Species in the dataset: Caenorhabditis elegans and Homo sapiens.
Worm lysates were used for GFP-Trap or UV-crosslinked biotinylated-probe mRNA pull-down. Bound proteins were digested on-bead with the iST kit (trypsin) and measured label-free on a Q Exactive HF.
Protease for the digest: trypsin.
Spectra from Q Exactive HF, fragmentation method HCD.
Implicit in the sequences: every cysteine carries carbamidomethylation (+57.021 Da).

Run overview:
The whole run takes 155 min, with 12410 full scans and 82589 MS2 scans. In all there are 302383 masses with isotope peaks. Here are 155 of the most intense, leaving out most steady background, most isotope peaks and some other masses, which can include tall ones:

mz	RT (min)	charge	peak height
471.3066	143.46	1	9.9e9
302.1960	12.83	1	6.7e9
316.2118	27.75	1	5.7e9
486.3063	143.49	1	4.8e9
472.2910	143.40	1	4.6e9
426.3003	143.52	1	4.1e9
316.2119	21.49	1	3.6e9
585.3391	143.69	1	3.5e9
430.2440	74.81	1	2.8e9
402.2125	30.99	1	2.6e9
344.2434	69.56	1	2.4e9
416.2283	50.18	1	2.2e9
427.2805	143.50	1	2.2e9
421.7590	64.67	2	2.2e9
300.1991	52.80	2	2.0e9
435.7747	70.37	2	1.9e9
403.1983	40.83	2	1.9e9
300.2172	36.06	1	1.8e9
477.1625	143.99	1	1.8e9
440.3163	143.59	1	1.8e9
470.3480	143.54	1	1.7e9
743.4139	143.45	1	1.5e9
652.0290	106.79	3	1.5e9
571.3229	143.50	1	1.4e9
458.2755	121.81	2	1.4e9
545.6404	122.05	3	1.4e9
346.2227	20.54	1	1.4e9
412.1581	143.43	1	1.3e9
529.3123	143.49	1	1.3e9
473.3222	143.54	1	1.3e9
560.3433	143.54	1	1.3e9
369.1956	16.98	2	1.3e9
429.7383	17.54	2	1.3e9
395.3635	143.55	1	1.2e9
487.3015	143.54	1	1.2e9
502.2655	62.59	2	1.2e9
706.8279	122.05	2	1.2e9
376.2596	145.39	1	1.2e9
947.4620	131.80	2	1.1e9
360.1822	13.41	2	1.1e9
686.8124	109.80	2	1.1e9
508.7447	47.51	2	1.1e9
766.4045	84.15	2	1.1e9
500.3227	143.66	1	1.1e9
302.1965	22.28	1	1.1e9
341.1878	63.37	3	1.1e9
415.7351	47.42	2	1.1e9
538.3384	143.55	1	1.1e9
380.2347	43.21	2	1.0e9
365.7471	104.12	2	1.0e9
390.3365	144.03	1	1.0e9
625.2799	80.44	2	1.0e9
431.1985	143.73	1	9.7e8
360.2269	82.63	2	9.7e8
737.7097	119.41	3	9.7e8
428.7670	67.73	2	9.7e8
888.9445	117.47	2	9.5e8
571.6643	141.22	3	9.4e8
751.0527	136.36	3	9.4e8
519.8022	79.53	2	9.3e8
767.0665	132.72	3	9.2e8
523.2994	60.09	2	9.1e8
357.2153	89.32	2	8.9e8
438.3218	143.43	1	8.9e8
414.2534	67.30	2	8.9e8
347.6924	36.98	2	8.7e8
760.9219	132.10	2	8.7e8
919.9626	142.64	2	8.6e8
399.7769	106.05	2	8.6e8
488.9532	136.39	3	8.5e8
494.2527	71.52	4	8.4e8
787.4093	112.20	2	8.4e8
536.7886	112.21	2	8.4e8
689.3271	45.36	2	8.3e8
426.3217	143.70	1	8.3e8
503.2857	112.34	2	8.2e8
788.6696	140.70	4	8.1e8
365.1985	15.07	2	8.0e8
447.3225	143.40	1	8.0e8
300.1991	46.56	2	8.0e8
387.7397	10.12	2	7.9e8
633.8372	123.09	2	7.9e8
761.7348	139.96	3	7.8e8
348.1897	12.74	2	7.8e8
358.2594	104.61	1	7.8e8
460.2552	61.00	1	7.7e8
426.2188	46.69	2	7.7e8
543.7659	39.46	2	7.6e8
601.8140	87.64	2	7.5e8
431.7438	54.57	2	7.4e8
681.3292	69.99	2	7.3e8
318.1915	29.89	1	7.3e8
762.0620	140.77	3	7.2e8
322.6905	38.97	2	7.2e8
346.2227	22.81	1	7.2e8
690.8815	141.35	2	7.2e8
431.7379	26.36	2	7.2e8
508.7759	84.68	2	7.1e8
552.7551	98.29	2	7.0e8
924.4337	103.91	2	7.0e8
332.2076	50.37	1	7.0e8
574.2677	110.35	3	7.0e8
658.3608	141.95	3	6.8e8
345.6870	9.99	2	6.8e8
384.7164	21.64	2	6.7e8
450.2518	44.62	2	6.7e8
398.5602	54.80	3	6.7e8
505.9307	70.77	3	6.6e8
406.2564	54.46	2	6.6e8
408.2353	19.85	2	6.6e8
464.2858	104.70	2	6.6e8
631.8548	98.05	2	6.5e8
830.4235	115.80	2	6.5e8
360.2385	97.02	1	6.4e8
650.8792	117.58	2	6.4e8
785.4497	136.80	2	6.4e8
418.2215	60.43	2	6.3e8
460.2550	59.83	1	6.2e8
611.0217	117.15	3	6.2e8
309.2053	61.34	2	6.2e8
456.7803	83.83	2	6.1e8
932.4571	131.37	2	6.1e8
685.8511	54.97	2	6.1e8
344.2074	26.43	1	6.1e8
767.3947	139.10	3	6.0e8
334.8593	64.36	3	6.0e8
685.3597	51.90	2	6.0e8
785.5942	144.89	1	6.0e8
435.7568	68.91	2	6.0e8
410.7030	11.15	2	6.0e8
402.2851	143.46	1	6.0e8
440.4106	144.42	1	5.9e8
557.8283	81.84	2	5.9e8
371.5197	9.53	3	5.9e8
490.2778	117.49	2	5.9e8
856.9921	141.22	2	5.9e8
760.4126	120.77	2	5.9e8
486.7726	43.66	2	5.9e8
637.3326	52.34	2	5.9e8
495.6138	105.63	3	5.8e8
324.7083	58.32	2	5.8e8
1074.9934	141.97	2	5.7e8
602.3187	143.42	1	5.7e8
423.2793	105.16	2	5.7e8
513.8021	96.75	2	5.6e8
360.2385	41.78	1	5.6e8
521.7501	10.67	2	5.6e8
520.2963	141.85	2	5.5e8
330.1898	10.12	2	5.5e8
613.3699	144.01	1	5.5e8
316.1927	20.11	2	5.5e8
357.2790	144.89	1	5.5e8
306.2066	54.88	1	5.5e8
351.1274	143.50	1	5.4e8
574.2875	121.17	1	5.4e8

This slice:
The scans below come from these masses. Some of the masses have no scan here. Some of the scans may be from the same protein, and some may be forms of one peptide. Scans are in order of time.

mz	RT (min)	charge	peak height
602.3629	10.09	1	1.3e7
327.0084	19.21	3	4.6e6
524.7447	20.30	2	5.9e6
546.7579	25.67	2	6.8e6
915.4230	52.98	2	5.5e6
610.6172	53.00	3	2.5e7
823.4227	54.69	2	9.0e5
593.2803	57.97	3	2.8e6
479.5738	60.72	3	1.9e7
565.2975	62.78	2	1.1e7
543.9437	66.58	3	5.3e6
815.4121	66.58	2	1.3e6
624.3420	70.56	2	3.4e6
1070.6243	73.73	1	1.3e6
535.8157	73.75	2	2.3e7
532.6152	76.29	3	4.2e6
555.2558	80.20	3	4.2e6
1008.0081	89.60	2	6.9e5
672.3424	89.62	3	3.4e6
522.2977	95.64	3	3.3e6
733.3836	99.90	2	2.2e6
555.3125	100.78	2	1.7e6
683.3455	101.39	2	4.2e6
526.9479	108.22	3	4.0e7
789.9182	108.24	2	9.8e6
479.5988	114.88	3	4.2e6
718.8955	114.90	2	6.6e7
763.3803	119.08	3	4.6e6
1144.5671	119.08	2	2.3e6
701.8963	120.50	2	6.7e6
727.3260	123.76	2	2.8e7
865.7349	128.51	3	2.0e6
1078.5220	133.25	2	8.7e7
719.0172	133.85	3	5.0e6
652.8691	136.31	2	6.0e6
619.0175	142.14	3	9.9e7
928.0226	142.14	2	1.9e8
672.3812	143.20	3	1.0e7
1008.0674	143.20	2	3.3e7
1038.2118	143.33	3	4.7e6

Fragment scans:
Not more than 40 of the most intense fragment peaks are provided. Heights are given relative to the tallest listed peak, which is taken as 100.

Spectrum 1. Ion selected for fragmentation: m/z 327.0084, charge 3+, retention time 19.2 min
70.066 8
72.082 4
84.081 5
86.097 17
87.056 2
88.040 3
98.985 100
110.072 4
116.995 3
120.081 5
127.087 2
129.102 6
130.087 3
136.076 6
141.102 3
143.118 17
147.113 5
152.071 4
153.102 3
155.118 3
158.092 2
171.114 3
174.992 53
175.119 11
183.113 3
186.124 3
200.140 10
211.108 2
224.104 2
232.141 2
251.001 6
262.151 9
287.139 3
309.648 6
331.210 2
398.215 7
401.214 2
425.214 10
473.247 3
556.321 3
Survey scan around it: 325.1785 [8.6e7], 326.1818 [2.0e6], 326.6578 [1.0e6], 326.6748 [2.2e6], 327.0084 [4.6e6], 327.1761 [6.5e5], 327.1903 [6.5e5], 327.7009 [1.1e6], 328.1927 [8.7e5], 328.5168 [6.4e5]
Likeliest peptide: unknown

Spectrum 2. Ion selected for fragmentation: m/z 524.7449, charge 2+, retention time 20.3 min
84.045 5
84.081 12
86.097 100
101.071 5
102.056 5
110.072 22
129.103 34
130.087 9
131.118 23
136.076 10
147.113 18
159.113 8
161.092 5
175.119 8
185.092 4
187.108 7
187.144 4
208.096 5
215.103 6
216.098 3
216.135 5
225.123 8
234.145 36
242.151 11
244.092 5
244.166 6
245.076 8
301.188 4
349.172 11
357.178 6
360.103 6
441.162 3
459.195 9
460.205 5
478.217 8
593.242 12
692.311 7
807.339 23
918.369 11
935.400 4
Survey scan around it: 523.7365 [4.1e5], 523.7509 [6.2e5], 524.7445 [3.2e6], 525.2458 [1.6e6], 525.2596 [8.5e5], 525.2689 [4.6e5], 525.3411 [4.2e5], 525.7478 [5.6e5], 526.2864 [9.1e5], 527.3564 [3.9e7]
Likeliest peptide: IQDVDEDSK (very strong, 99%)
From: Calx-beta domain-containing protein (ncx-3, G5ECW0)
Ions assigned: 84.05 (imm E-H2O), 84.08 (imm K-NH3), 86.10 (imm L/I), 101.07 (imm Q), 102.06 (imm E), 129.10 (y1-H2O), 130.09 (y1-NH3), 147.11 (y1), 187.11 (internal-DV-CO), 215.10 (internal-DV), 216.10 (internal-QD-CO), 216.14 (y2-H2O), 225.12 (b2-NH3), 234.15 (y2), 242.15 (b2), 244.09 (internal-QD), 245.08 (internal-DE), 349.17 (y3), 357.18 (b3), 360.10 (internal-DED), 459.20 (y8-H2O++), 460.21 (y4-H2O), 478.22 (y4), 593.24 (y5), 692.31 (y6), 807.34 (y7), 918.37 (y8-NH3), 935.40 (y8)

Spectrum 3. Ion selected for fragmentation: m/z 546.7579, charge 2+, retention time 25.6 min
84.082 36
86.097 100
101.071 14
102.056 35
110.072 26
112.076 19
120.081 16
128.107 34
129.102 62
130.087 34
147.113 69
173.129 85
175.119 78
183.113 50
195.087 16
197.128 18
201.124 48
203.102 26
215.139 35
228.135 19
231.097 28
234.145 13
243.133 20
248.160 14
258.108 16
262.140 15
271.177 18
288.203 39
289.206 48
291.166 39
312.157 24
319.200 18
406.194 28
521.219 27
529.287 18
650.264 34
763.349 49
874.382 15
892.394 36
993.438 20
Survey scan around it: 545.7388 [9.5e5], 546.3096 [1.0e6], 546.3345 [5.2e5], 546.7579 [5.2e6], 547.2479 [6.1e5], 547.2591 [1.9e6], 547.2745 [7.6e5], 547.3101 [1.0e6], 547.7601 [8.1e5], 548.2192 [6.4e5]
Likeliest peptide: VTELEDDGSK (very strong, 99%)
From: Chromo domain-containing protein (cec-8, Q95XW8)
Ions assigned: 84.08 (imm K-NH3), 86.10 (imm L/I), 102.06 (imm E), 129.10 (y1-H2O), 130.09 (y1-NH3), 147.11 (y1), 173.13 (a2), 183.11 (b2-H2O), 201.12 (b2), 203.10 (internal-TE-CO), 215.14 (internal-EL-CO), 231.10 (internal-TE), 234.15 (y2), 243.13 (internal-EL), 291.17 (y3), 312.16 (b3-H2O), 406.19 (y4), 521.22 (y5), 650.26 (y6), 763.35 (y7), 874.38 (y8-H2O), 892.39 (y8), 993.44 (y9)

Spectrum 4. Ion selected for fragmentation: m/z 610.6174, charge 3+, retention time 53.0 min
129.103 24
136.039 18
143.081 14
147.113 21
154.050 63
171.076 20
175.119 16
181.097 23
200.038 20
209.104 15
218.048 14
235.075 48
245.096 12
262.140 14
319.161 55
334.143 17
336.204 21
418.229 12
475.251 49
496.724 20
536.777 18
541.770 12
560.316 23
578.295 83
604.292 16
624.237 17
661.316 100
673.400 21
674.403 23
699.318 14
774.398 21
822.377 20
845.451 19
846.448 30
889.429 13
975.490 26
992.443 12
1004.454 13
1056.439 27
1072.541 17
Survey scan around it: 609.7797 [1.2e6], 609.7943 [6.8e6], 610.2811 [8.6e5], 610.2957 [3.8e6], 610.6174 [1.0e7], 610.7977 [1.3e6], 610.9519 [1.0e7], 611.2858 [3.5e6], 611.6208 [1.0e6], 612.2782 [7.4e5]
Likeliest peptide: SM[Oxidation]VVHAGQDDLGEGVGDK (very strong, 99%)
From: Superoxide dismutase [Cu-Zn] (sod-1, P34697)
Ions assigned: 129.10 (y1-H2O), 147.11 (y1), 171.08 (b2-CH4SO), 209.10 (internal-HA), 235.08 (b2), 262.14 (y2), 319.16 (y3), 334.14 (b3), 336.20 (internal-VVH), 418.23 (y4), 475.25 (y5), 604.29 (y6), 661.32 (y7), 699.32 (y14++), 774.40 (y8), 889.43 (y9), 992.44 (b10-CH4SO), 1004.45 (y10), 1056.44 (b10)

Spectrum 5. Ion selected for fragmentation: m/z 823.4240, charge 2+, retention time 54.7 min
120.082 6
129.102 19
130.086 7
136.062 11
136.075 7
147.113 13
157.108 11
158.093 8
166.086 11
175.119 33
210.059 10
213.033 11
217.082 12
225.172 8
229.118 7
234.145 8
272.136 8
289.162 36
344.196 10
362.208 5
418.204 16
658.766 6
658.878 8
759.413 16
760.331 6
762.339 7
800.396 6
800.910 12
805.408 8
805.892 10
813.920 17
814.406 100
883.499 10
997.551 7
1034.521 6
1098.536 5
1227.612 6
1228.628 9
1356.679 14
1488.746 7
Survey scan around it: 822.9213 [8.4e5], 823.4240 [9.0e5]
Likeliest peptide: RLNSIGLENTEENR with an M+1 precursor (strong, 90%)
From: Fructose-bisphosphate aldolase 1 (aldo-1, P54216)
Ions assigned: 157.11 (y1-H2O), 158.09 (y1-NH3), 175.12 (y1), 272.14 (y2-NH3), 289.16 (y2), 418.20 (y3), 762.34 (y6), 813.92 (precursor-H2O++), 814.41 (precursor-NH3++), 883.50 (b8), 997.55 (b9), 1356.68 (b12), 1488.75 (y13)

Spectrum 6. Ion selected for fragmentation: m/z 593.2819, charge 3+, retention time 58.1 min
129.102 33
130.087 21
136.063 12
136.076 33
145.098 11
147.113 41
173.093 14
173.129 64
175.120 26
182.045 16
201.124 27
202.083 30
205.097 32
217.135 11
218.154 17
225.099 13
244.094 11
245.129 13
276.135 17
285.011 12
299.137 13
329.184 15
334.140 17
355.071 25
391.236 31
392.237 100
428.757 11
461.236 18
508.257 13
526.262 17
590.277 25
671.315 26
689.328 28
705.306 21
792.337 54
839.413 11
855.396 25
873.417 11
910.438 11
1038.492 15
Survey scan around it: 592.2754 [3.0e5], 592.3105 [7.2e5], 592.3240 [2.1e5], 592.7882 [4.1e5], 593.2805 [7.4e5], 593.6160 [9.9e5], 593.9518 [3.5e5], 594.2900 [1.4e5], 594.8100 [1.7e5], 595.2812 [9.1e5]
Likeliest peptide: SISHTYPSLSDEDQAK (very strong, 99%)
From: Calx-beta domain-containing protein (ncx-3, G5ECW0)
Ions assigned: 129.10 (y1-H2O), 130.09 (y1-NH3), 136.08 (imm Y), 147.11 (y1), 173.13 (a2), 201.12 (b2), 225.10 (internal-SH), 244.09 (internal-DQ), 329.18 (y3-NH3), 461.24 (y4), 508.26 (b5-H2O), 526.26 (b5), 590.28 (y5), 671.32 (b6-H2O), 689.33 (b6), 705.31 (y6), 792.34 (y7), 855.40 (b8-H2O), 873.42 (b8)

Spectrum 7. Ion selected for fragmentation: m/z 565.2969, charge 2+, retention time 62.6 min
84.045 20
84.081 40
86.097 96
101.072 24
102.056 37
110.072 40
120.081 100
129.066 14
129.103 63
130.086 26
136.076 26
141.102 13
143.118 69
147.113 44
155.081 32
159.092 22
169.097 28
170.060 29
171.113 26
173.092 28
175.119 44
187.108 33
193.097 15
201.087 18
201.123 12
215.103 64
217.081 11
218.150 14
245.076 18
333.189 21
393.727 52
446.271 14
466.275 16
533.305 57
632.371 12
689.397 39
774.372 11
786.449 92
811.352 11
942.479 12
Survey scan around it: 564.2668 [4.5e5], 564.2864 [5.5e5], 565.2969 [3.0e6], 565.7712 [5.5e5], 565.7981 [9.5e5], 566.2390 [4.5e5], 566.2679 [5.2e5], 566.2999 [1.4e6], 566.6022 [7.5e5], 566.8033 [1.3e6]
Likeliest peptide: VDEPGVSIGTR (very strong, 99%)
From: Calx-beta domain-containing protein (ncx-3, G5ECW0)
Ions assigned: 84.05 (imm E-H2O), 86.10 (imm L/I), 102.06 (imm E), 175.12 (y1), 187.11 (a2), 215.10 (b2), 333.19 (y3), 393.73 (y8++), 446.27 (y4), 533.31 (y5), 632.37 (y6), 689.40 (y7), 786.45 (y8)

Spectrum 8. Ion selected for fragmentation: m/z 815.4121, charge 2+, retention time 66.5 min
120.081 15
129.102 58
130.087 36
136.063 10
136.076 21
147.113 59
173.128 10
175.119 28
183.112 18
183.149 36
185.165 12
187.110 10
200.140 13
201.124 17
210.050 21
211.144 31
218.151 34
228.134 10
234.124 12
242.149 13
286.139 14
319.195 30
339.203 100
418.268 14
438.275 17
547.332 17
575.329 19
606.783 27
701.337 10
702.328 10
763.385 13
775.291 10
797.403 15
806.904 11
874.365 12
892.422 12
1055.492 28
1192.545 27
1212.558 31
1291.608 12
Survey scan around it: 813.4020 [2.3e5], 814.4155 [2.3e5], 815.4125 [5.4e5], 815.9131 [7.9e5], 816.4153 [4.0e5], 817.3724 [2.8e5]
Likeliest peptide: PLQVHYETEDVTAK (very strong, 99%)
From: Calx-beta domain-containing protein (ncx-3, G5ECW0)
Ions assigned: 129.10 (y1-H2O), 130.09 (y1-NH3), 136.08 (imm Y), 147.11 (y1), 183.15 (a2), 200.14 (y2-H2O), 201.12 (y2-NH3), 211.14 (b2), 218.15 (y2), 228.13 (internal-QV), 242.15 (internal-LQ), 319.20 (y3), 339.20 (b3), 418.27 (y4), 438.28 (b4), 547.33 (a5), 575.33 (b5), 606.78 (b10++), 701.34 (y12-H2O++), 763.39 (y7), 806.90 (precursor-NH3++), 892.42 (y8), 1055.49 (y9), 1192.55 (y10), 1212.56 (b10), 1291.61 (y11)

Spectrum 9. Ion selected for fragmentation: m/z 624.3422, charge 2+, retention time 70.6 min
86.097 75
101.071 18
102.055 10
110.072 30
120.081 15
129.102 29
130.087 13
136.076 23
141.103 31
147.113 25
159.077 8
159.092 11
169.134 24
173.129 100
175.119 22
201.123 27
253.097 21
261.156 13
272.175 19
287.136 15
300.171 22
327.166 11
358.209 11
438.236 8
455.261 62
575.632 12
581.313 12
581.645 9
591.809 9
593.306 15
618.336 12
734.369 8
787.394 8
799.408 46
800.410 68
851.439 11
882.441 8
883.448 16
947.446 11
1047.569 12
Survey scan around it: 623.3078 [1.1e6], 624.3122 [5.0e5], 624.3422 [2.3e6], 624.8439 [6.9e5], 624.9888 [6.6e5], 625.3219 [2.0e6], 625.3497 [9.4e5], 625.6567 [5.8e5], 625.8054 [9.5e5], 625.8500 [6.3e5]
Likeliest peptide: SIGDIGHLPPNK (strong, 90%)
From: Serine/threonine-protein phosphatase Pgam5, mitochondrial (pgam-5, Q09422)
Ions assigned: 86.10 (imm L/I), 110.07 (imm H), 129.10 (y1-H2O), 130.09 (y1-NH3), 147.11 (y1), 173.13 (a2), 201.12 (b2), 261.16 (y2), 358.21 (y3), 438.24 (y4-NH3), 455.26 (y4)

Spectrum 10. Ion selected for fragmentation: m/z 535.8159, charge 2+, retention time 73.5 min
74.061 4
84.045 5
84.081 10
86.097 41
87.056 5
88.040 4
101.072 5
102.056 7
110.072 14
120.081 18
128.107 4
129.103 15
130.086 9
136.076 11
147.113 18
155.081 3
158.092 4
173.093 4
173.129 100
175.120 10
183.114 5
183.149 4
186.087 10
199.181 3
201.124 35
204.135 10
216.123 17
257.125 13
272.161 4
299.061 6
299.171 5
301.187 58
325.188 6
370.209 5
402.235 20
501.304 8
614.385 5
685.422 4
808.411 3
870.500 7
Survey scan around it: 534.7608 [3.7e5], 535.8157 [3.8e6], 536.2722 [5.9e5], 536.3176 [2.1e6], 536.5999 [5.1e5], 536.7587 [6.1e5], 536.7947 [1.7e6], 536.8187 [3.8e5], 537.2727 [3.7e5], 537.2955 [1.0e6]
Likeliest peptide: SIANAIVTPGK (very strong, 99%)
From: Fructose-bisphosphate aldolase 1 (aldo-1, P54216)
Ions assigned: 74.06 (imm T), 84.08 (imm K-NH3), 86.10 (imm L/I), 87.06 (imm N), 129.10 (y1-H2O), 130.09 (y1-NH3), 147.11 (y1), 155.08 (internal-PG), 158.09 (internal-AN-CO), 173.13 (a2), 183.11 (b2-H2O), 186.09 (internal-AN), 201.12 (b2), 204.14 (y2), 257.13 (internal-ANA), 272.16 (b3), 299.17 (internal-IAN), 301.19 (y3), 370.21 (internal-IANA), 402.24 (y4), 501.30 (y5), 614.39 (y6), 685.42 (y7), 870.50 (y9)

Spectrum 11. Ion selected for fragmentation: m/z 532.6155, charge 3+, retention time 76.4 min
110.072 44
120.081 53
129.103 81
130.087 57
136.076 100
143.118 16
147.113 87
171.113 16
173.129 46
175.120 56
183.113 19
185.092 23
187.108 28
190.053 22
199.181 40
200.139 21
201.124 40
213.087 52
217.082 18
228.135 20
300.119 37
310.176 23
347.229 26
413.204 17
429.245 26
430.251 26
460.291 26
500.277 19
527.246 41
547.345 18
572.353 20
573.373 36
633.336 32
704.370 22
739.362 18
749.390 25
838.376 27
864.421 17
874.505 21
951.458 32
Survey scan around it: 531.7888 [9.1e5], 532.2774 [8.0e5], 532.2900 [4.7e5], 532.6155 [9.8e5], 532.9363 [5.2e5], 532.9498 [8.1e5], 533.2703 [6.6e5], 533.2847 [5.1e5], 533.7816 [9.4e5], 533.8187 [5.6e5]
Likeliest peptide: VYRVDATDETVSLK (strong, 90%)
From: Calx-beta domain-containing protein (ncx-3, G5ECW0)
Ions assigned: 129.10 (y1-H2O), 130.09 (y1-NH3), 136.08 (imm Y), 147.11 (y1), 347.23 (y3), 547.35 (y5), 633.34 (b5), 704.37 (b6)

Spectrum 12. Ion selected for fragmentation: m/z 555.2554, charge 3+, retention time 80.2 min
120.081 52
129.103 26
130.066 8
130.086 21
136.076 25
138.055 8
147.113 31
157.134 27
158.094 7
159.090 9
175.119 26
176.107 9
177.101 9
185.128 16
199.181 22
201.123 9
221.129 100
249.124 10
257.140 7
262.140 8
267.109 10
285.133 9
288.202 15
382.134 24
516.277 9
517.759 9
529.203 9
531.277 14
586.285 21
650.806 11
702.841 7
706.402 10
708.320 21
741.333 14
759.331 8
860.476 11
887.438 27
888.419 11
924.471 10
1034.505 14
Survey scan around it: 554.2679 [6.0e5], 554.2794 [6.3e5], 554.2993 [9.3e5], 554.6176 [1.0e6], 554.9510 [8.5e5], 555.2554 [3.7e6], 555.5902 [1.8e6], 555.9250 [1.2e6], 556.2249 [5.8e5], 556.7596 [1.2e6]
Likeliest peptide: TFDEHFPRGEWDK (very strong, 99%)
From: Serine/threonine-protein phosphatase Pgam5, mitochondrial (pgam-5, Q09422)
Ions assigned: 120.08 (imm F), 129.10 (y1-H2O), 130.09 (y1-NH3), 147.11 (y1), 159.09 (imm W), 221.13 (a2), 249.12 (b2), 257.14 (internal-HF-CO), 262.14 (y2), 267.11 (internal-EH), 285.13 (internal-HF), 382.13 (internal-DEH), 517.76 (y8++), 529.20 (internal-FDEH), 586.29 (y9++), 650.81 (y10++), 708.32 (y11++), 741.33 (internal-PRGEWD), 759.33 (b12++), 887.44 (y7), 1034.51 (y8)

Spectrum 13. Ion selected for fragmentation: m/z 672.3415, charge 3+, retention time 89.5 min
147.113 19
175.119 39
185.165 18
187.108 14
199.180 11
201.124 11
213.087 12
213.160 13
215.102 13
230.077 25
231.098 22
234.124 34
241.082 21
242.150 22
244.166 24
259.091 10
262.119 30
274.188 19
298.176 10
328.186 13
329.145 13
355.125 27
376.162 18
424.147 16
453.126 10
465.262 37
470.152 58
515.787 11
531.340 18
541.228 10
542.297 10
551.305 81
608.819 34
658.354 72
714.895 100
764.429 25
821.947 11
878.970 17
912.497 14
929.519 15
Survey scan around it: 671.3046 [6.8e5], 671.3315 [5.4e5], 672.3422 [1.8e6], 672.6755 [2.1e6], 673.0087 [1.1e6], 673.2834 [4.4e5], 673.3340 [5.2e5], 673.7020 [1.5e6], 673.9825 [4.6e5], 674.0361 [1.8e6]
Likeliest peptide: EENDVIVDATPSVDTVRR (very strong, 99%)
From: Calx-beta domain-containing protein (ncx-3, G5ECW0)
Ions assigned: 175.12 (y1), 185.17 (internal-VI-CO), 187.11 (internal-SV), 201.12 (internal-TV), 213.16 (internal-VI), 215.10 (internal-DV), 230.08 (internal-ND), 231.10 (a2), 241.08 (b2-H2O), 259.09 (b2), 328.19 (internal-DVI), 329.15 (internal-NDV), 355.13 (b3-H2O), 465.26 (y8++), 470.15 (b4-H2O), 515.79 (y9++), 531.34 (y4), 542.30 (y10-H2O++), 551.31 (y10++), 608.82 (y11++), 658.35 (y12++), 714.90 (y13++), 764.43 (y14++), 821.95 (y15++), 878.97 (y16++), 912.50 (y8-NH3), 929.52 (y8)

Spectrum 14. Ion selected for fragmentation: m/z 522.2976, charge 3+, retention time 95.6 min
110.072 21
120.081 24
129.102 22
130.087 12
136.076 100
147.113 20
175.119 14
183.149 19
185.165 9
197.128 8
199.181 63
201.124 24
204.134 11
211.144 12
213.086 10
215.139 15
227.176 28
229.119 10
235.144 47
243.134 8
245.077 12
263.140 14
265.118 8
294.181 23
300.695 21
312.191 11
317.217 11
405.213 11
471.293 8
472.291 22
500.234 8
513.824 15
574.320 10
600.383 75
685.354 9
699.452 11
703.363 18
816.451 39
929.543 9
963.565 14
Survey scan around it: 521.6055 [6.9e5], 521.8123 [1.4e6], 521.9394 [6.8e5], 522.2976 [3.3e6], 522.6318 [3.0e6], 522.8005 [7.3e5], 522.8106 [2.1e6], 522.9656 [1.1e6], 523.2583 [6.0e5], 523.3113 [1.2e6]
Likeliest peptide: YVEPITYVPVTRK (very strong, 99%)
From: Aspartic protease 4 (asp-4, Q21966)
Ions assigned: 129.10 (y1-H2O), 130.09 (y1-NH3), 136.08 (imm Y), 147.11 (y1), 183.15 (internal-PI-CO), 197.13 (internal-VP), 201.12 (internal-VT), 211.14 (internal-PI), 215.14 (internal-IT), 229.12 (internal-VE), 235.14 (a2), 263.14 (b2), 265.12 (internal-TY), 294.18 (internal-PIT-H2O), 300.70 (y5++), 312.19 (internal-PIT), 574.32 (internal-PITYV), 600.38 (y5), 685.35 (b6-H2O), 699.45 (y6), 703.36 (b6), 963.57 (y8)

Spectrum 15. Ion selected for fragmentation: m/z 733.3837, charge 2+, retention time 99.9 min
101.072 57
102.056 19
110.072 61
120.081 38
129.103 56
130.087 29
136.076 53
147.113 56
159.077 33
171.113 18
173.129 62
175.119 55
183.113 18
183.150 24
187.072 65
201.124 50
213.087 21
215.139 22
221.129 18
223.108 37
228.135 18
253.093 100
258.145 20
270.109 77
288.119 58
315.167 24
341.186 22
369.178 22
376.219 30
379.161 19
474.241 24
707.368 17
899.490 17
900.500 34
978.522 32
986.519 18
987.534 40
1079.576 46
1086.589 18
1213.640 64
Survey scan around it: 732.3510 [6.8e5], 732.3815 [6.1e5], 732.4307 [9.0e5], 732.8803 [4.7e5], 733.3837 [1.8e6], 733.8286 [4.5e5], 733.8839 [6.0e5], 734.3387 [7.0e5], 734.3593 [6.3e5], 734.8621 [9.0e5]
Likeliest peptide: GETVTGTIW[Dioxidation]ITQK (strong, 85%)
From: Superoxide dismutase [Cu-Zn] (sod-1, P34697)
Ions assigned: 101.07 (imm Q), 102.06 (imm E), 129.10 (y1-H2O), 130.09 (y1-NH3), 147.11 (y1), 159.08 (a2), 187.07 (b2), 258.15 (y2-NH3), 270.11 (b3-H2O), 288.12 (b3), 369.18 (b4-H2O), 376.22 (y3), 707.37 (y5), 978.52 (y8), 1079.58 (y9)

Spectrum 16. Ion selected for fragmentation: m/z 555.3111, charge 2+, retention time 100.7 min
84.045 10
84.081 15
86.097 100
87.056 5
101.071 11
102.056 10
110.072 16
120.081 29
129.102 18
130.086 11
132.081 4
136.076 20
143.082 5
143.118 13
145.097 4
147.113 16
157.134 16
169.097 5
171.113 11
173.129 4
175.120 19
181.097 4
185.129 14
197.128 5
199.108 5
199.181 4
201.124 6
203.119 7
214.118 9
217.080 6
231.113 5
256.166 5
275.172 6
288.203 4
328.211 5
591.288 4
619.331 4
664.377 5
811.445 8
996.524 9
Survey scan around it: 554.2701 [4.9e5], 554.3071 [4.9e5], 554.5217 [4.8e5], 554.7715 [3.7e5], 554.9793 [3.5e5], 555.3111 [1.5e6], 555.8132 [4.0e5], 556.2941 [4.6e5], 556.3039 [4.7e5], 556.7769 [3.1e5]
Likeliest peptide: IGQFNYVIR (very strong, 99%)
From: Peptidase A1 domain-containing protein (asp-13, Q22972)
Ions assigned: 84.05 (imm Q-NH3), 86.10 (imm L/I), 87.06 (imm N), 101.07 (imm Q), 120.08 (imm F), 136.08 (imm Y), 143.12 (a2), 171.11 (b2), 175.12 (y1), 288.20 (y2), 664.38 (y5), 811.45 (y6), 996.52 (y8)

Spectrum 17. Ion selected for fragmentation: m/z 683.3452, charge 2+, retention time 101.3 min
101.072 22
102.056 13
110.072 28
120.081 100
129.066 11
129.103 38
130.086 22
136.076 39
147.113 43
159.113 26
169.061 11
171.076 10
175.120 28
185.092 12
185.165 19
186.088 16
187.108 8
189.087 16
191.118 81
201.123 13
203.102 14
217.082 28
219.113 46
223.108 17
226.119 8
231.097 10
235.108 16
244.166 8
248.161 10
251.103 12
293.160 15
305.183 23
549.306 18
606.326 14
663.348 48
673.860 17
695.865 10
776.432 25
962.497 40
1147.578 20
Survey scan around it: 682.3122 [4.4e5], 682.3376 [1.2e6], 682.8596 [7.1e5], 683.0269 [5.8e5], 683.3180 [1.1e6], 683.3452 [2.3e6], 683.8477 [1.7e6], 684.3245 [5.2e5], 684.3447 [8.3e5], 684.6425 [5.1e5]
Likeliest peptide: AFGQGELGGPFGTK (very strong, 99%)
From: Calx-beta domain-containing protein (ncx-3, G5ECW0)
Ions assigned: 101.07 (imm Q), 102.06 (imm E), 120.08 (imm F), 129.10 (y1-H2O), 130.09 (y1-NH3), 147.11 (y1), 186.09 (internal-GQ), 191.12 (a2), 219.11 (b2), 248.16 (y2), 305.18 (y3), 549.31 (y5), 606.33 (y6), 663.35 (y7), 776.43 (y8), 962.50 (y10), 1147.58 (y12)

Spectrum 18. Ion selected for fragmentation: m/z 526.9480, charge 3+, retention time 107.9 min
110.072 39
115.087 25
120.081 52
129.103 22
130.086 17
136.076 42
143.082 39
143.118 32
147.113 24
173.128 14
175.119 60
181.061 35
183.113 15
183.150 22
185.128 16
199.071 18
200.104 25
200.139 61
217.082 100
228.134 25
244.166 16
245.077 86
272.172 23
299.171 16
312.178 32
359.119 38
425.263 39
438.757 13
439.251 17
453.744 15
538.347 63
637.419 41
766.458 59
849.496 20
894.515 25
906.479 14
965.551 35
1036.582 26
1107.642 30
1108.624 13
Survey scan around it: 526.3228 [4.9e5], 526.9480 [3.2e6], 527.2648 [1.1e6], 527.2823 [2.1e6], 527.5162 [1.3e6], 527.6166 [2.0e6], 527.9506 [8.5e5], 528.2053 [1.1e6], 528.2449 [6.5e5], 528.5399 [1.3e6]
Likeliest peptide: DENIAAAQEVLLHR (very strong, 99%)
From: Fructose-bisphosphate aldolase 1 (aldo-1, P54216)
Ions assigned: 110.07 (imm H), 115.09 (internal-AA-CO), 143.08 (internal-AA), 175.12 (y1), 185.13 (internal-IA), 200.10 (internal-AQ), 200.14 (internal-NI-CO), 217.08 (a2), 228.13 (internal-NI), 245.08 (b2), 299.17 (internal-NIA), 312.18 (y2), 359.12 (b3), 425.26 (y3), 438.76 (y7-H2O++), 439.25 (y7-NH3++), 538.35 (y4), 637.42 (y5), 766.46 (y6), 894.52 (y7), 965.55 (y8), 1036.58 (y9)

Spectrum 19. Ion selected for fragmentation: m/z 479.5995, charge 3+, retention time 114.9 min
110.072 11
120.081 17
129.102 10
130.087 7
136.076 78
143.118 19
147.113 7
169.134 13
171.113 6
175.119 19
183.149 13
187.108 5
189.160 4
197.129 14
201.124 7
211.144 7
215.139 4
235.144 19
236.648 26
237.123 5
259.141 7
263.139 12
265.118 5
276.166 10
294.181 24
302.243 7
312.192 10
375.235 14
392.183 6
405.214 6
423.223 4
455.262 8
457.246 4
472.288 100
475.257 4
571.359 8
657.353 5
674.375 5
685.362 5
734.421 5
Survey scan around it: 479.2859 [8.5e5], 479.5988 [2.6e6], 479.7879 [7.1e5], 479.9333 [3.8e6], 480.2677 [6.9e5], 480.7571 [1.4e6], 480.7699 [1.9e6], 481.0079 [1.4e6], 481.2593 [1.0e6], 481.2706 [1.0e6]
Against scan 14, this peptide measures about 128.09 Da lighter. The peaks in common include scan 14's b2. Moved by the same mass, divided by the ion's charge: scan 14's y5 to 472.29 (y4 here), y5++ to 236.65 (y4++ here), y6 to 571.36 (y5 here).
Likeliest peptide: YVEPITYVPVTR (very strong, 99%)
From: Aspartic protease 4 (asp-4, Q21966)
Ions assigned: 136.08 (imm Y), 169.13 (internal-VP-CO), 175.12 (y1), 183.15 (internal-PI-CO), 197.13 (internal-VP), 201.12 (internal-VT), 211.14 (internal-PI), 215.14 (internal-IT), 235.14 (a2), 236.65 (y4++), 237.12 (internal-TY-CO), 259.14 (y2-NH3), 263.14 (b2), 265.12 (internal-TY), 276.17 (y2), 294.18 (internal-PIT-H2O), 312.19 (internal-PIT), 375.24 (y3), 392.18 (b3), 455.26 (y4-NH3), 472.29 (y4), 475.26 (internal-PITY), 571.36 (y5), 685.36 (b6-H2O), 734.42 (y6)

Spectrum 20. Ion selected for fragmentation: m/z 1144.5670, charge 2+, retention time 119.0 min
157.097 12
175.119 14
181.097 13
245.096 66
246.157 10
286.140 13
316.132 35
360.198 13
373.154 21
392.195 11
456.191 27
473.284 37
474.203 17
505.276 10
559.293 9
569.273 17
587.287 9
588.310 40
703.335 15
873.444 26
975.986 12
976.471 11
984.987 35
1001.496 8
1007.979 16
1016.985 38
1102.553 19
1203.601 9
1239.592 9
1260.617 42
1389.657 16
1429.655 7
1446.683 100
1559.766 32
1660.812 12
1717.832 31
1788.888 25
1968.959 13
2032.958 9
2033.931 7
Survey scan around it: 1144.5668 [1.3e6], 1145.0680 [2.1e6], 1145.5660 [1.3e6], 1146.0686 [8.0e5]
Likeliest peptide: GVVPM[Oxidation]AGTIGEGTTQGLDDLNAR (very strong, 99%)
From: Fructose-bisphosphate aldolase 1 (aldo-1, P54216)
Ions assigned: 157.10 (b2), 175.12 (y1), 245.10 (internal-PM[Oxidation]), 246.16 (y2), 286.14 (internal-GLD), 316.13 (internal-PM[Oxidation]A), 360.20 (y3), 373.15 (internal-PM[Oxidation]AG), 473.28 (y4), 474.20 (internal-PM[Oxidation]AGT), 587.29 (internal-PM[Oxidation]AGTI), 588.31 (y5), 703.34 (y6), 873.44 (y8), 984.99 (y20-CH4SO++), 1001.50 (y9), 1007.98 (y20-H2O++), 1016.99 (y20++), 1102.55 (y10), 1203.60 (y11), 1260.62 (y12), 1389.66 (y13), 1429.66 (y14-NH3), 1446.68 (y14), 1559.77 (y15), 1660.81 (y16), 1717.83 (y17), 1788.89 (y18), 1968.96 (y20-CH4SO), 2032.96 (y20)

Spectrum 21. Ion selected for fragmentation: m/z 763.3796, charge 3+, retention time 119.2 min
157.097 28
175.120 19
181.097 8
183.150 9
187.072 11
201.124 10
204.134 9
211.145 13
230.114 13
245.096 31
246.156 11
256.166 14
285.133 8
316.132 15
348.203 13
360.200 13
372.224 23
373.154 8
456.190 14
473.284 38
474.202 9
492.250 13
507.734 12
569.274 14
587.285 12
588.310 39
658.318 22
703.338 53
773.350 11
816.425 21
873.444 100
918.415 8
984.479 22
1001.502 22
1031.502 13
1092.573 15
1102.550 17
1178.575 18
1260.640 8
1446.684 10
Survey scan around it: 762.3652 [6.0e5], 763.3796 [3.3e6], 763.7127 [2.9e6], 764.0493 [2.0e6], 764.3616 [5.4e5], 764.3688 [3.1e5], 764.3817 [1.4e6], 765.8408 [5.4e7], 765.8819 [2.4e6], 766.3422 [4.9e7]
The same neutral mass as scan 20, in a different charge state and at about the same time. Shared peaks include that scan's y3, y4, y5, y6, y8, y9, y10 and y14.
Likeliest peptide: GVVPM[Oxidation]AGTIGEGTTQGLDDLNAR (very strong, 99%)
From: Fructose-bisphosphate aldolase 1 (aldo-1, P54216)
Ions assigned: 157.10 (b2), 175.12 (y1), 187.07 (internal-GE), 230.11 (internal-TQ), 245.10 (internal-PM[Oxidation]), 246.16 (y2), 256.17 (b3), 316.13 (internal-PM[Oxidation]A), 360.20 (y3), 373.15 (internal-PM[Oxidation]AG), 473.28 (y4), 474.20 (internal-PM[Oxidation]AGT), 492.25 (y9-H2O++), 587.29 (internal-PM[Oxidation]AGTI), 588.31 (y5), 703.34 (y6), 816.43 (y7), 873.44 (y8), 984.48 (y9-NH3), 1001.50 (y9), 1102.55 (y10), 1446.68 (y14)

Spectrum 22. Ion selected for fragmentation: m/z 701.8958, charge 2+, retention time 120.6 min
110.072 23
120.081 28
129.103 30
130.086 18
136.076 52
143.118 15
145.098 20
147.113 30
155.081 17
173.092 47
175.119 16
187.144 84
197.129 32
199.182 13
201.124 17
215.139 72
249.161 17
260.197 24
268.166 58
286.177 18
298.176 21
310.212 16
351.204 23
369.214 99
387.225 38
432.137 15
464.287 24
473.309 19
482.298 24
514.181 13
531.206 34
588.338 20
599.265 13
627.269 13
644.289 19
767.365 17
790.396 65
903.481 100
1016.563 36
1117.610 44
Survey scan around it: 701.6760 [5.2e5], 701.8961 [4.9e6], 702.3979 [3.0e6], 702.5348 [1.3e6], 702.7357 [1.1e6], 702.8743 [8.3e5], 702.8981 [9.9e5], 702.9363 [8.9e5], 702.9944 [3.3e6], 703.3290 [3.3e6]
Likeliest peptide: ATITIISDDNVLK (very strong, 99%)
From: Calx-beta domain-containing protein (ncx-3, G5ECW0)
Ions assigned: 129.10 (y1-H2O), 130.09 (y1-NH3), 145.10 (a2), 147.11 (y1), 155.08 (b2-H2O), 173.09 (b2), 187.14 (internal-TI-CO), 197.13 (internal-TI-H2O), 201.12 (internal-IS), 215.14 (internal-TI), 260.20 (y2), 268.17 (b3-H2O), 286.18 (b3), 369.21 (b4-H2O), 387.23 (b4), 432.14 (internal-SDDN), 473.31 (y4), 482.30 (b5-H2O), 588.34 (y5), 790.40 (y7), 903.48 (y8), 1016.56 (y9), 1117.61 (y10)

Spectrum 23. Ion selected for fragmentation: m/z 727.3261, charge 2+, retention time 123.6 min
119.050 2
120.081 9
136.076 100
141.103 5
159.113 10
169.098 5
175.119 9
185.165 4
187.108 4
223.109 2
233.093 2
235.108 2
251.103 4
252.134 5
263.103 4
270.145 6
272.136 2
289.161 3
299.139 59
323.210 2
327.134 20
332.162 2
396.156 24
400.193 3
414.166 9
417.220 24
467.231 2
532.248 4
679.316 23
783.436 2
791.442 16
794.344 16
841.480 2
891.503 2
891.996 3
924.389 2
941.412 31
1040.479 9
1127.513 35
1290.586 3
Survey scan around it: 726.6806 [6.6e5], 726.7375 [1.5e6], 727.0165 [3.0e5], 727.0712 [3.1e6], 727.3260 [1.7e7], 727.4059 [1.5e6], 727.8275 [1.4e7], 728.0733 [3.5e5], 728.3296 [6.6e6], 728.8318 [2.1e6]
Likeliest peptide: YYSVFDFDQNR (very strong, 99%)
From: Aspartic protease 4 (asp-4, Q21966)
Ions assigned: 120.08 (imm F), 136.08 (imm Y), 159.11 (internal-SV-CO), 169.10 (internal-SV-H2O), 175.12 (y1), 187.11 (internal-SV), 223.11 (internal-YS-CO), 233.09 (internal-YS-H2O), 235.11 (internal-FD-CO), 251.10 (internal-YS), 263.10 (internal-FD), 272.14 (y2-NH3), 289.16 (y2), 299.14 (a2), 327.13 (b2), 396.16 (b3-H2O), 400.19 (y3-NH3), 414.17 (b3), 417.22 (y3), 532.25 (y4), 679.32 (y5), 794.34 (y6), 924.39 (y7-NH3), 941.41 (y7), 1040.48 (y8), 1127.51 (y9), 1290.59 (y10)

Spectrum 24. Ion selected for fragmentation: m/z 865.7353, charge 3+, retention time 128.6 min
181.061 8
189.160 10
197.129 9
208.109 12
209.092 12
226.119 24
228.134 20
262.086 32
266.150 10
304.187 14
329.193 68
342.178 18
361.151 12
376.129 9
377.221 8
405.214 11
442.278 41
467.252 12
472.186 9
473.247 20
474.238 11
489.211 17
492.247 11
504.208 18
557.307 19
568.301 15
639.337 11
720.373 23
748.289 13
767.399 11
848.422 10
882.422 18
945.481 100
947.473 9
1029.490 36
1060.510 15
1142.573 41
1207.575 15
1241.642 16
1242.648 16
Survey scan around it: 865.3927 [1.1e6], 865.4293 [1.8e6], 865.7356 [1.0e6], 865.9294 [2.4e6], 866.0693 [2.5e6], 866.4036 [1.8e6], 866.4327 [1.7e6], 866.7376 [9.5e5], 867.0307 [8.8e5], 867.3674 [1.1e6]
Likeliest peptide: unassigned

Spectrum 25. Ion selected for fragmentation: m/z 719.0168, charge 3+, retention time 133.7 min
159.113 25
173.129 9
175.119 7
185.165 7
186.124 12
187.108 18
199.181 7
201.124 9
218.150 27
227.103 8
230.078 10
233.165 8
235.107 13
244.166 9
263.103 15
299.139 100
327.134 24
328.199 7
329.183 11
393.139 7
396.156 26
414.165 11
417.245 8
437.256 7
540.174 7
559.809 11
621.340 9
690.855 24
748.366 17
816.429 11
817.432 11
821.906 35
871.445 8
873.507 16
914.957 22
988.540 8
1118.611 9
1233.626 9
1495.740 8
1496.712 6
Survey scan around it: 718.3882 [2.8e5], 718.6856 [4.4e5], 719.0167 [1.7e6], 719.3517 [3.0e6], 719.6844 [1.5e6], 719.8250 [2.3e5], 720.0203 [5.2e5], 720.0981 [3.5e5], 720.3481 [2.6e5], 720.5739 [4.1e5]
Against scan 23, this peptide measures about 701.39 Da heavier. Recurring here: scan 23's b2 and b3. Moved by the same mass: that scan's y3 to 1118.61 (y10 here), y4 to 1233.63 (y11 here), y6 to 1495.74 (y13 here).
Likeliest peptide: YYSVFDFDQNRVGFAQAK (very strong, 99%)
From: Aspartic protease 4 (asp-4, Q21966)
Ions assigned: 159.11 (internal-SV-CO), 187.11 (internal-SV), 201.12 (y2-NH3), 218.15 (y2), 235.11 (internal-FD-CO), 263.10 (internal-FD), 299.14 (a2), 327.13 (b2), 328.20 (y3-H2O), 329.18 (y3-NH3), 396.16 (b3-H2O), 414.17 (b3), 417.25 (y4), 559.81 (y10++), 621.34 (y6), 690.86 (y12++), 748.37 (y13++), 821.91 (y14++), 871.45 (y15++), 914.96 (y16++), 1118.61 (y10), 1233.63 (y11), 1495.74 (y13)
Likely also present: DNYM[Oxidation]PEISTVDPSQLTSIK, charge 3, m/z 718.68; its peaks: 230.08 (b2), 393.14 (b3), 540.17 (b4), 873.51 (y8), 988.54 (y9)

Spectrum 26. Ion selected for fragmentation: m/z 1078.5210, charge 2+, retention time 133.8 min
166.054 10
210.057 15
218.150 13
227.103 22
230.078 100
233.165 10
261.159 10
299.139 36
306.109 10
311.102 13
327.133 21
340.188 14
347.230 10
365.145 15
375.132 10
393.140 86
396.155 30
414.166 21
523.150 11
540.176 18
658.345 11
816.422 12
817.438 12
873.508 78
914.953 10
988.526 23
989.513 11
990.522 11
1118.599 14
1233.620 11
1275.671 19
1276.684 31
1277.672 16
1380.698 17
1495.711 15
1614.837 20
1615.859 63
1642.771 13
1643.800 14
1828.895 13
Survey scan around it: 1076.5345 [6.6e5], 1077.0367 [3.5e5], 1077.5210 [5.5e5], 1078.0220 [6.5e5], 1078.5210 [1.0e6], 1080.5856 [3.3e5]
Likeliest peptide: YYSVFDFDQNRVGFAQAK with an M+1 precursor (strong, 90%)
From: Aspartic protease 4 (asp-4, Q21966)
Ions assigned: 218.15 (y2), 299.14 (a2), 327.13 (b2), 396.16 (b3-H2O), 414.17 (b3), 914.95 (y16++), 1118.60 (y10), 1233.62 (y11), 1380.70 (y12), 1495.71 (y13), 1642.77 (y14), 1828.90 (y16)

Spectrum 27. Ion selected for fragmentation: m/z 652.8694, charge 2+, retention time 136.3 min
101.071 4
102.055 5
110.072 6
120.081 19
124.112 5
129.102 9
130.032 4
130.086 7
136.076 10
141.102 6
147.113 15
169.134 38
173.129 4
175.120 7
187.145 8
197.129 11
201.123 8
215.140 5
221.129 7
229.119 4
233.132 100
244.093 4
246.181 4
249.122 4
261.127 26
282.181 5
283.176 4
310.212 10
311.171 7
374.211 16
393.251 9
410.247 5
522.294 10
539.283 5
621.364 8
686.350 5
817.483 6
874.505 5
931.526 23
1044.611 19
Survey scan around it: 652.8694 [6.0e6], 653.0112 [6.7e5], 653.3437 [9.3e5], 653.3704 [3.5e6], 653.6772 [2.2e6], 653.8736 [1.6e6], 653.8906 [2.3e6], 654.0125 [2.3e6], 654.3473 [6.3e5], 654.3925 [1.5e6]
Likeliest peptide: M[Oxidation]ILGGPVVEFVK (very strong, 99%)
From: Calx-beta domain-containing protein (ncx-3, G5ECW0)
Ions assigned: 102.06 (imm E), 120.08 (imm F), 129.10 (y1-H2O), 130.09 (y1-NH3), 147.11 (y1), 197.13 (b2-CH4SO), 201.12 (internal-VE-CO), 229.12 (internal-VE), 233.13 (a2), 246.18 (y2), 261.13 (b2), 310.21 (b3-CH4SO), 311.17 (internal-GGPV), 374.21 (b3), 393.25 (y3), 522.29 (y4), 621.36 (y5), 817.48 (y7), 874.51 (y8), 931.53 (y9), 1044.61 (y10)

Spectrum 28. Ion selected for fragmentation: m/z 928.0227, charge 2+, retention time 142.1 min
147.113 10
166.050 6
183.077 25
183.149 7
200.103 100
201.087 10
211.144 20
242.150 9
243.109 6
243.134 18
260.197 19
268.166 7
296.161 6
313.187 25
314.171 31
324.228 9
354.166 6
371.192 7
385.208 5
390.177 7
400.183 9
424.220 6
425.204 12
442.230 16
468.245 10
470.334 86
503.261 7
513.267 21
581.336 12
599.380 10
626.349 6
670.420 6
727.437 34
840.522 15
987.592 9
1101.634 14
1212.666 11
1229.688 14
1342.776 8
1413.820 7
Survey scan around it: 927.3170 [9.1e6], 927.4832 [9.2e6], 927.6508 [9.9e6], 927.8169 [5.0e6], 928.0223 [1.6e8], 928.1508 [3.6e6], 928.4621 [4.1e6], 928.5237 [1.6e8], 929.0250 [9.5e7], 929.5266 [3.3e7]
Likeliest peptide: AQIEAIQNFIGAEPLIK (very strong, 99%)
From: Aspartic protease 4 (asp-4, Q21966)
Ions assigned: 147.11 (y1), 183.08 (b2-NH3), 183.15 (internal-PL-CO), 200.10 (b2), 201.09 (internal-EA), 211.14 (internal-PL), 242.15 (internal-QI), 243.11 (internal-QN), 243.13 (internal-IE), 260.20 (y2), 296.16 (b3-NH3), 313.19 (b3), 314.17 (internal-IEA), 324.23 (internal-PLI), 371.19 (internal-QIE), 390.18 (internal-QNF), 424.22 (b4-H2O), 425.20 (b4-NH3), 442.23 (b4), 470.33 (y4), 503.26 (internal-IQNF), 513.27 (b5), 599.38 (y5), 626.35 (b6), 670.42 (y6), 727.44 (y7), 840.52 (y8), 987.59 (y9), 1101.63 (y10), 1212.67 (y11-NH3), 1229.69 (y11), 1342.78 (y12), 1413.82 (y13)

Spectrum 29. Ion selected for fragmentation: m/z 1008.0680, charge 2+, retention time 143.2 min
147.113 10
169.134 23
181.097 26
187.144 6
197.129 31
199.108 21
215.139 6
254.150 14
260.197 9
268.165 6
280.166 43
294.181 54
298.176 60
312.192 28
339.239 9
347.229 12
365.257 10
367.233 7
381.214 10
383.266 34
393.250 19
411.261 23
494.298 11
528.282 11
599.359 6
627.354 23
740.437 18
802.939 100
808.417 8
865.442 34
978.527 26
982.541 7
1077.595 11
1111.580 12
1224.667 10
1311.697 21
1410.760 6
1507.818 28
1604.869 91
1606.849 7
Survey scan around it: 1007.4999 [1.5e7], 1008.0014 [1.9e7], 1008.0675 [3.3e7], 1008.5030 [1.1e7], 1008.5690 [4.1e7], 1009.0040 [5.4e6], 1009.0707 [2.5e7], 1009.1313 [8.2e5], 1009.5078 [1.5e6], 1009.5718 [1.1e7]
Likeliest peptide: VPTLPPVSFVIGGQEFSLK (very strong, 99%)
From: Aspartic protease 4 (asp-4, Q21966)
Ions assigned: 147.11 (y1), 169.13 (a2), 181.10 (internal-PT-H2O), 187.14 (internal-TL-CO), 197.13 (b2), 199.11 (internal-PT), 215.14 (internal-TL), 260.20 (y2), 280.17 (b3-H2O), 294.18 (internal-PPV), 298.18 (b3), 312.19 (internal-PTL), 347.23 (y3), 381.21 (internal-PPVS), 383.27 (a4), 393.25 (b4-H2O), 411.26 (b4), 494.30 (y4), 528.28 (internal-PPVSF), 627.35 (internal-PPVSFV), 802.94 (y15++), 808.42 (y7), 865.44 (y8), 978.53 (y9), 1077.60 (y10), 1224.67 (y11), 1311.70 (y12), 1410.76 (y13), 1507.82 (y14), 1604.87 (y15)

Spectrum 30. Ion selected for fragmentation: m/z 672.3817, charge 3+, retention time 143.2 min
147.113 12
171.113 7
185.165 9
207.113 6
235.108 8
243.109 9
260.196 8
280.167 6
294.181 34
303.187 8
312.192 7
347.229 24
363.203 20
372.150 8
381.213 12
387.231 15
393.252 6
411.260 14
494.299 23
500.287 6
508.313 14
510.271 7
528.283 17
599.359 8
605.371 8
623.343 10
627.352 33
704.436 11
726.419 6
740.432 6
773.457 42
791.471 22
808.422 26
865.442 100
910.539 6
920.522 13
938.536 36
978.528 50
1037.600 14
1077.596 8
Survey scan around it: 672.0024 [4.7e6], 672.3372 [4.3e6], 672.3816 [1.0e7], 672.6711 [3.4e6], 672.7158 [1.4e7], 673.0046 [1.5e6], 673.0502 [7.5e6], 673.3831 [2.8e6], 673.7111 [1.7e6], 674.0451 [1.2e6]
The same neutral mass as scan 29, at another charge and at about the same time. The peaks in common include that scan's y1, y2, y3, y4, y7, y8, y9 and y10.
Likeliest peptide: VPTLPPVSFVIGGQEFSLK (strong, 85%); or PVTLPPVSFVIGGQEFSLK (very weak, 10%)
From: Aspartic protease 4 (asp-4, Q21966)
Ions assigned (best match): 147.11 (y1), 171.11 (internal-IG), 207.11 (internal-SF-CO), 235.11 (internal-SF), 243.11 (internal-GGQ), 260.20 (y2), 280.17 (b3-H2O), 294.18 (internal-PPV), 312.19 (internal-PTL), 347.23 (y3), 372.15 (internal-GGQE), 381.21 (internal-PPVS), 393.25 (b4-H2O), 411.26 (b4), 494.30 (y4), 508.31 (b5), 528.28 (internal-PPVSF), 605.37 (b6), 623.34 (y5), 627.35 (internal-PPVSFV), 704.44 (b7), 773.46 (b8-H2O), 791.47 (b8), 808.42 (y7), 865.44 (y8), 910.54 (a9), 920.52 (b9-H2O), 938.54 (b9), 978.53 (y9), 1037.60 (b10), 1077.60 (y10)

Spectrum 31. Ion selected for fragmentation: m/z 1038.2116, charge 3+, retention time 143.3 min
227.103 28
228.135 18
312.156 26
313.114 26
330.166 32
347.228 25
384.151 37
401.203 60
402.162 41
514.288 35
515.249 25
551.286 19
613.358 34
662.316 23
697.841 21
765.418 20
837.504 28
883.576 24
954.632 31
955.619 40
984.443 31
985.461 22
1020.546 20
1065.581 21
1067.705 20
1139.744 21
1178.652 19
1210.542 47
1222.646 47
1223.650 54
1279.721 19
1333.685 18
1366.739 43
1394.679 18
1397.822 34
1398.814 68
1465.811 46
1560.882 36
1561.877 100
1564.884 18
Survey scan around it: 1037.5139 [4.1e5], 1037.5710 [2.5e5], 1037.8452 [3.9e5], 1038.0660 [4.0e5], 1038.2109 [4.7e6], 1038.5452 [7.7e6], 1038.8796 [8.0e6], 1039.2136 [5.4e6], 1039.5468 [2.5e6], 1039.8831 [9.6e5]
Likeliest peptide: FDGILGM[Oxidation]AYPEIAVLGVQPVFNTLFEQK (weak, 60%)
From: Aspartic protease 4 (asp-4, Q21966), if the peptide is right
Ions assigned: 551.29 (y4), 765.42 (y6), 984.44 (b9), 1210.54 (b11), 1222.65 (y10), 1223.65 (y10 isotope), 1333.69 (y11-NH3), 1394.68 (b13)

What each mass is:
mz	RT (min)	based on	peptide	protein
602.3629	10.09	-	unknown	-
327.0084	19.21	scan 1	unknown	-
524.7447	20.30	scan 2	IQDVDEDSK	ncx-3
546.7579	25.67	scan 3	VTELEDDGSK	cec-8
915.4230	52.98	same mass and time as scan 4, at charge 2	SM[Oxidation]VVHAGQDDLGEGVGDK	sod-1
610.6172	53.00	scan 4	SM[Oxidation]VVHAGQDDLGEGVGDK	sod-1
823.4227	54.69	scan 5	RLNSIGLENTEENR with an M+1 precursor	aldo-1
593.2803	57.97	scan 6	SISHTYPSLSDEDQAK	ncx-3
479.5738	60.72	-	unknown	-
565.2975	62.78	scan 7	VDEPGVSIGTR	ncx-3
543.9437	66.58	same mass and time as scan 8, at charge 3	PLQVHYETEDVTAK	ncx-3
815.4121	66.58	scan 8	PLQVHYETEDVTAK	ncx-3
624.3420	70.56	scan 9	SIGDIGHLPPNK	pgam-5
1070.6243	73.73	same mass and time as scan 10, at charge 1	SIANAIVTPGK	aldo-1
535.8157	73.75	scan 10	SIANAIVTPGK	aldo-1
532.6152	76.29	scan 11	VYRVDATDETVSLK	ncx-3
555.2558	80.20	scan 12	TFDEHFPRGEWDK	pgam-5
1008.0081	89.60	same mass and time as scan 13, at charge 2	EENDVIVDATPSVDTVRR	ncx-3
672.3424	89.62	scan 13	EENDVIVDATPSVDTVRR	ncx-3
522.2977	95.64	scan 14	YVEPITYVPVTRK	asp-4
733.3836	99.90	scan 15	GETVTGTIW[Dioxidation]ITQK	sod-1
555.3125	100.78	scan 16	IGQFNYVIR	asp-13
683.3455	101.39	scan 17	AFGQGELGGPFGTK	ncx-3
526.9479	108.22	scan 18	DENIAAAQEVLLHR	aldo-1
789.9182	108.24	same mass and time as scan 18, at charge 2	DENIAAAQEVLLHR	aldo-1
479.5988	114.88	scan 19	YVEPITYVPVTR	asp-4
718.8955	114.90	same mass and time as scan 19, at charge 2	YVEPITYVPVTR	asp-4
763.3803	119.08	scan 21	GVVPM[Oxidation]AGTIGEGTTQGLDDLNAR	aldo-1
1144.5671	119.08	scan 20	GVVPM[Oxidation]AGTIGEGTTQGLDDLNAR	aldo-1
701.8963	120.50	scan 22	ATITIISDDNVLK	ncx-3
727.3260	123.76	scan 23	YYSVFDFDQNR	asp-4
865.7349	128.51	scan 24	unknown	-
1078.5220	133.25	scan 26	YYSVFDFDQNRVGFAQAK with an M+1 precursor	asp-4
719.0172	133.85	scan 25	YYSVFDFDQNRVGFAQAK	asp-4
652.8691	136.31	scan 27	M[Oxidation]ILGGPVVEFVK	ncx-3
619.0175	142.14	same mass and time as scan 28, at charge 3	AQIEAIQNFIGAEPLIK	asp-4
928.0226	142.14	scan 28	AQIEAIQNFIGAEPLIK	asp-4
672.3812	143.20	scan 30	VPTLPPVSFVIGGQEFSLK	asp-4
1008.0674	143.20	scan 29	VPTLPPVSFVIGGQEFSLK	asp-4
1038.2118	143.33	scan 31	FDGILGM[Oxidation]AYPEIAVLGVQPVFNTLFEQK (uncertain)	asp-4, if the peptide is right

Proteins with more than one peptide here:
- Scans 2, 6, 7, 8, 11, 13, 17, 22 and 27: 9 peptides of Calx-beta domain-containing protein (ncx-3, G5ECW0). These scans cover residues 258-275, 279-294, 356-369, 437-445, 464-475, 501-514, 561-571, 574-586 and 789-802 of its 830 residues.
- Scans 4 and 15: 2 peptides of Superoxide dismutase [Cu-Zn] (sod-1, P34697). These scans cover residues 33-45 and 138-155 of its 180 residues.
- Scans 5, 10, 18, 20 and 21: 4 peptides of Fructose-bisphosphate aldolase 1 (aldo-1, P54216). These scans cover residues 18-28, 43-56, 112-134 and 320-333 of its 366 residues.
- Scans 9 and 12: 2 peptides of Serine/threonine-protein phosphatase Pgam5, mitochondrial (pgam-5, Q09422). These scans cover residues 46-58 and 269-280 of its 284 residues.
- Scans 14, 19, 23, 25, 26, 28, 29 and 30: 6 peptides of Aspartic protease 4 (asp-4, Q21966). These scans cover residues 259-271, 309-325, 335-353 and 396-413 of its 444 residues. Scan 31 may belong here too.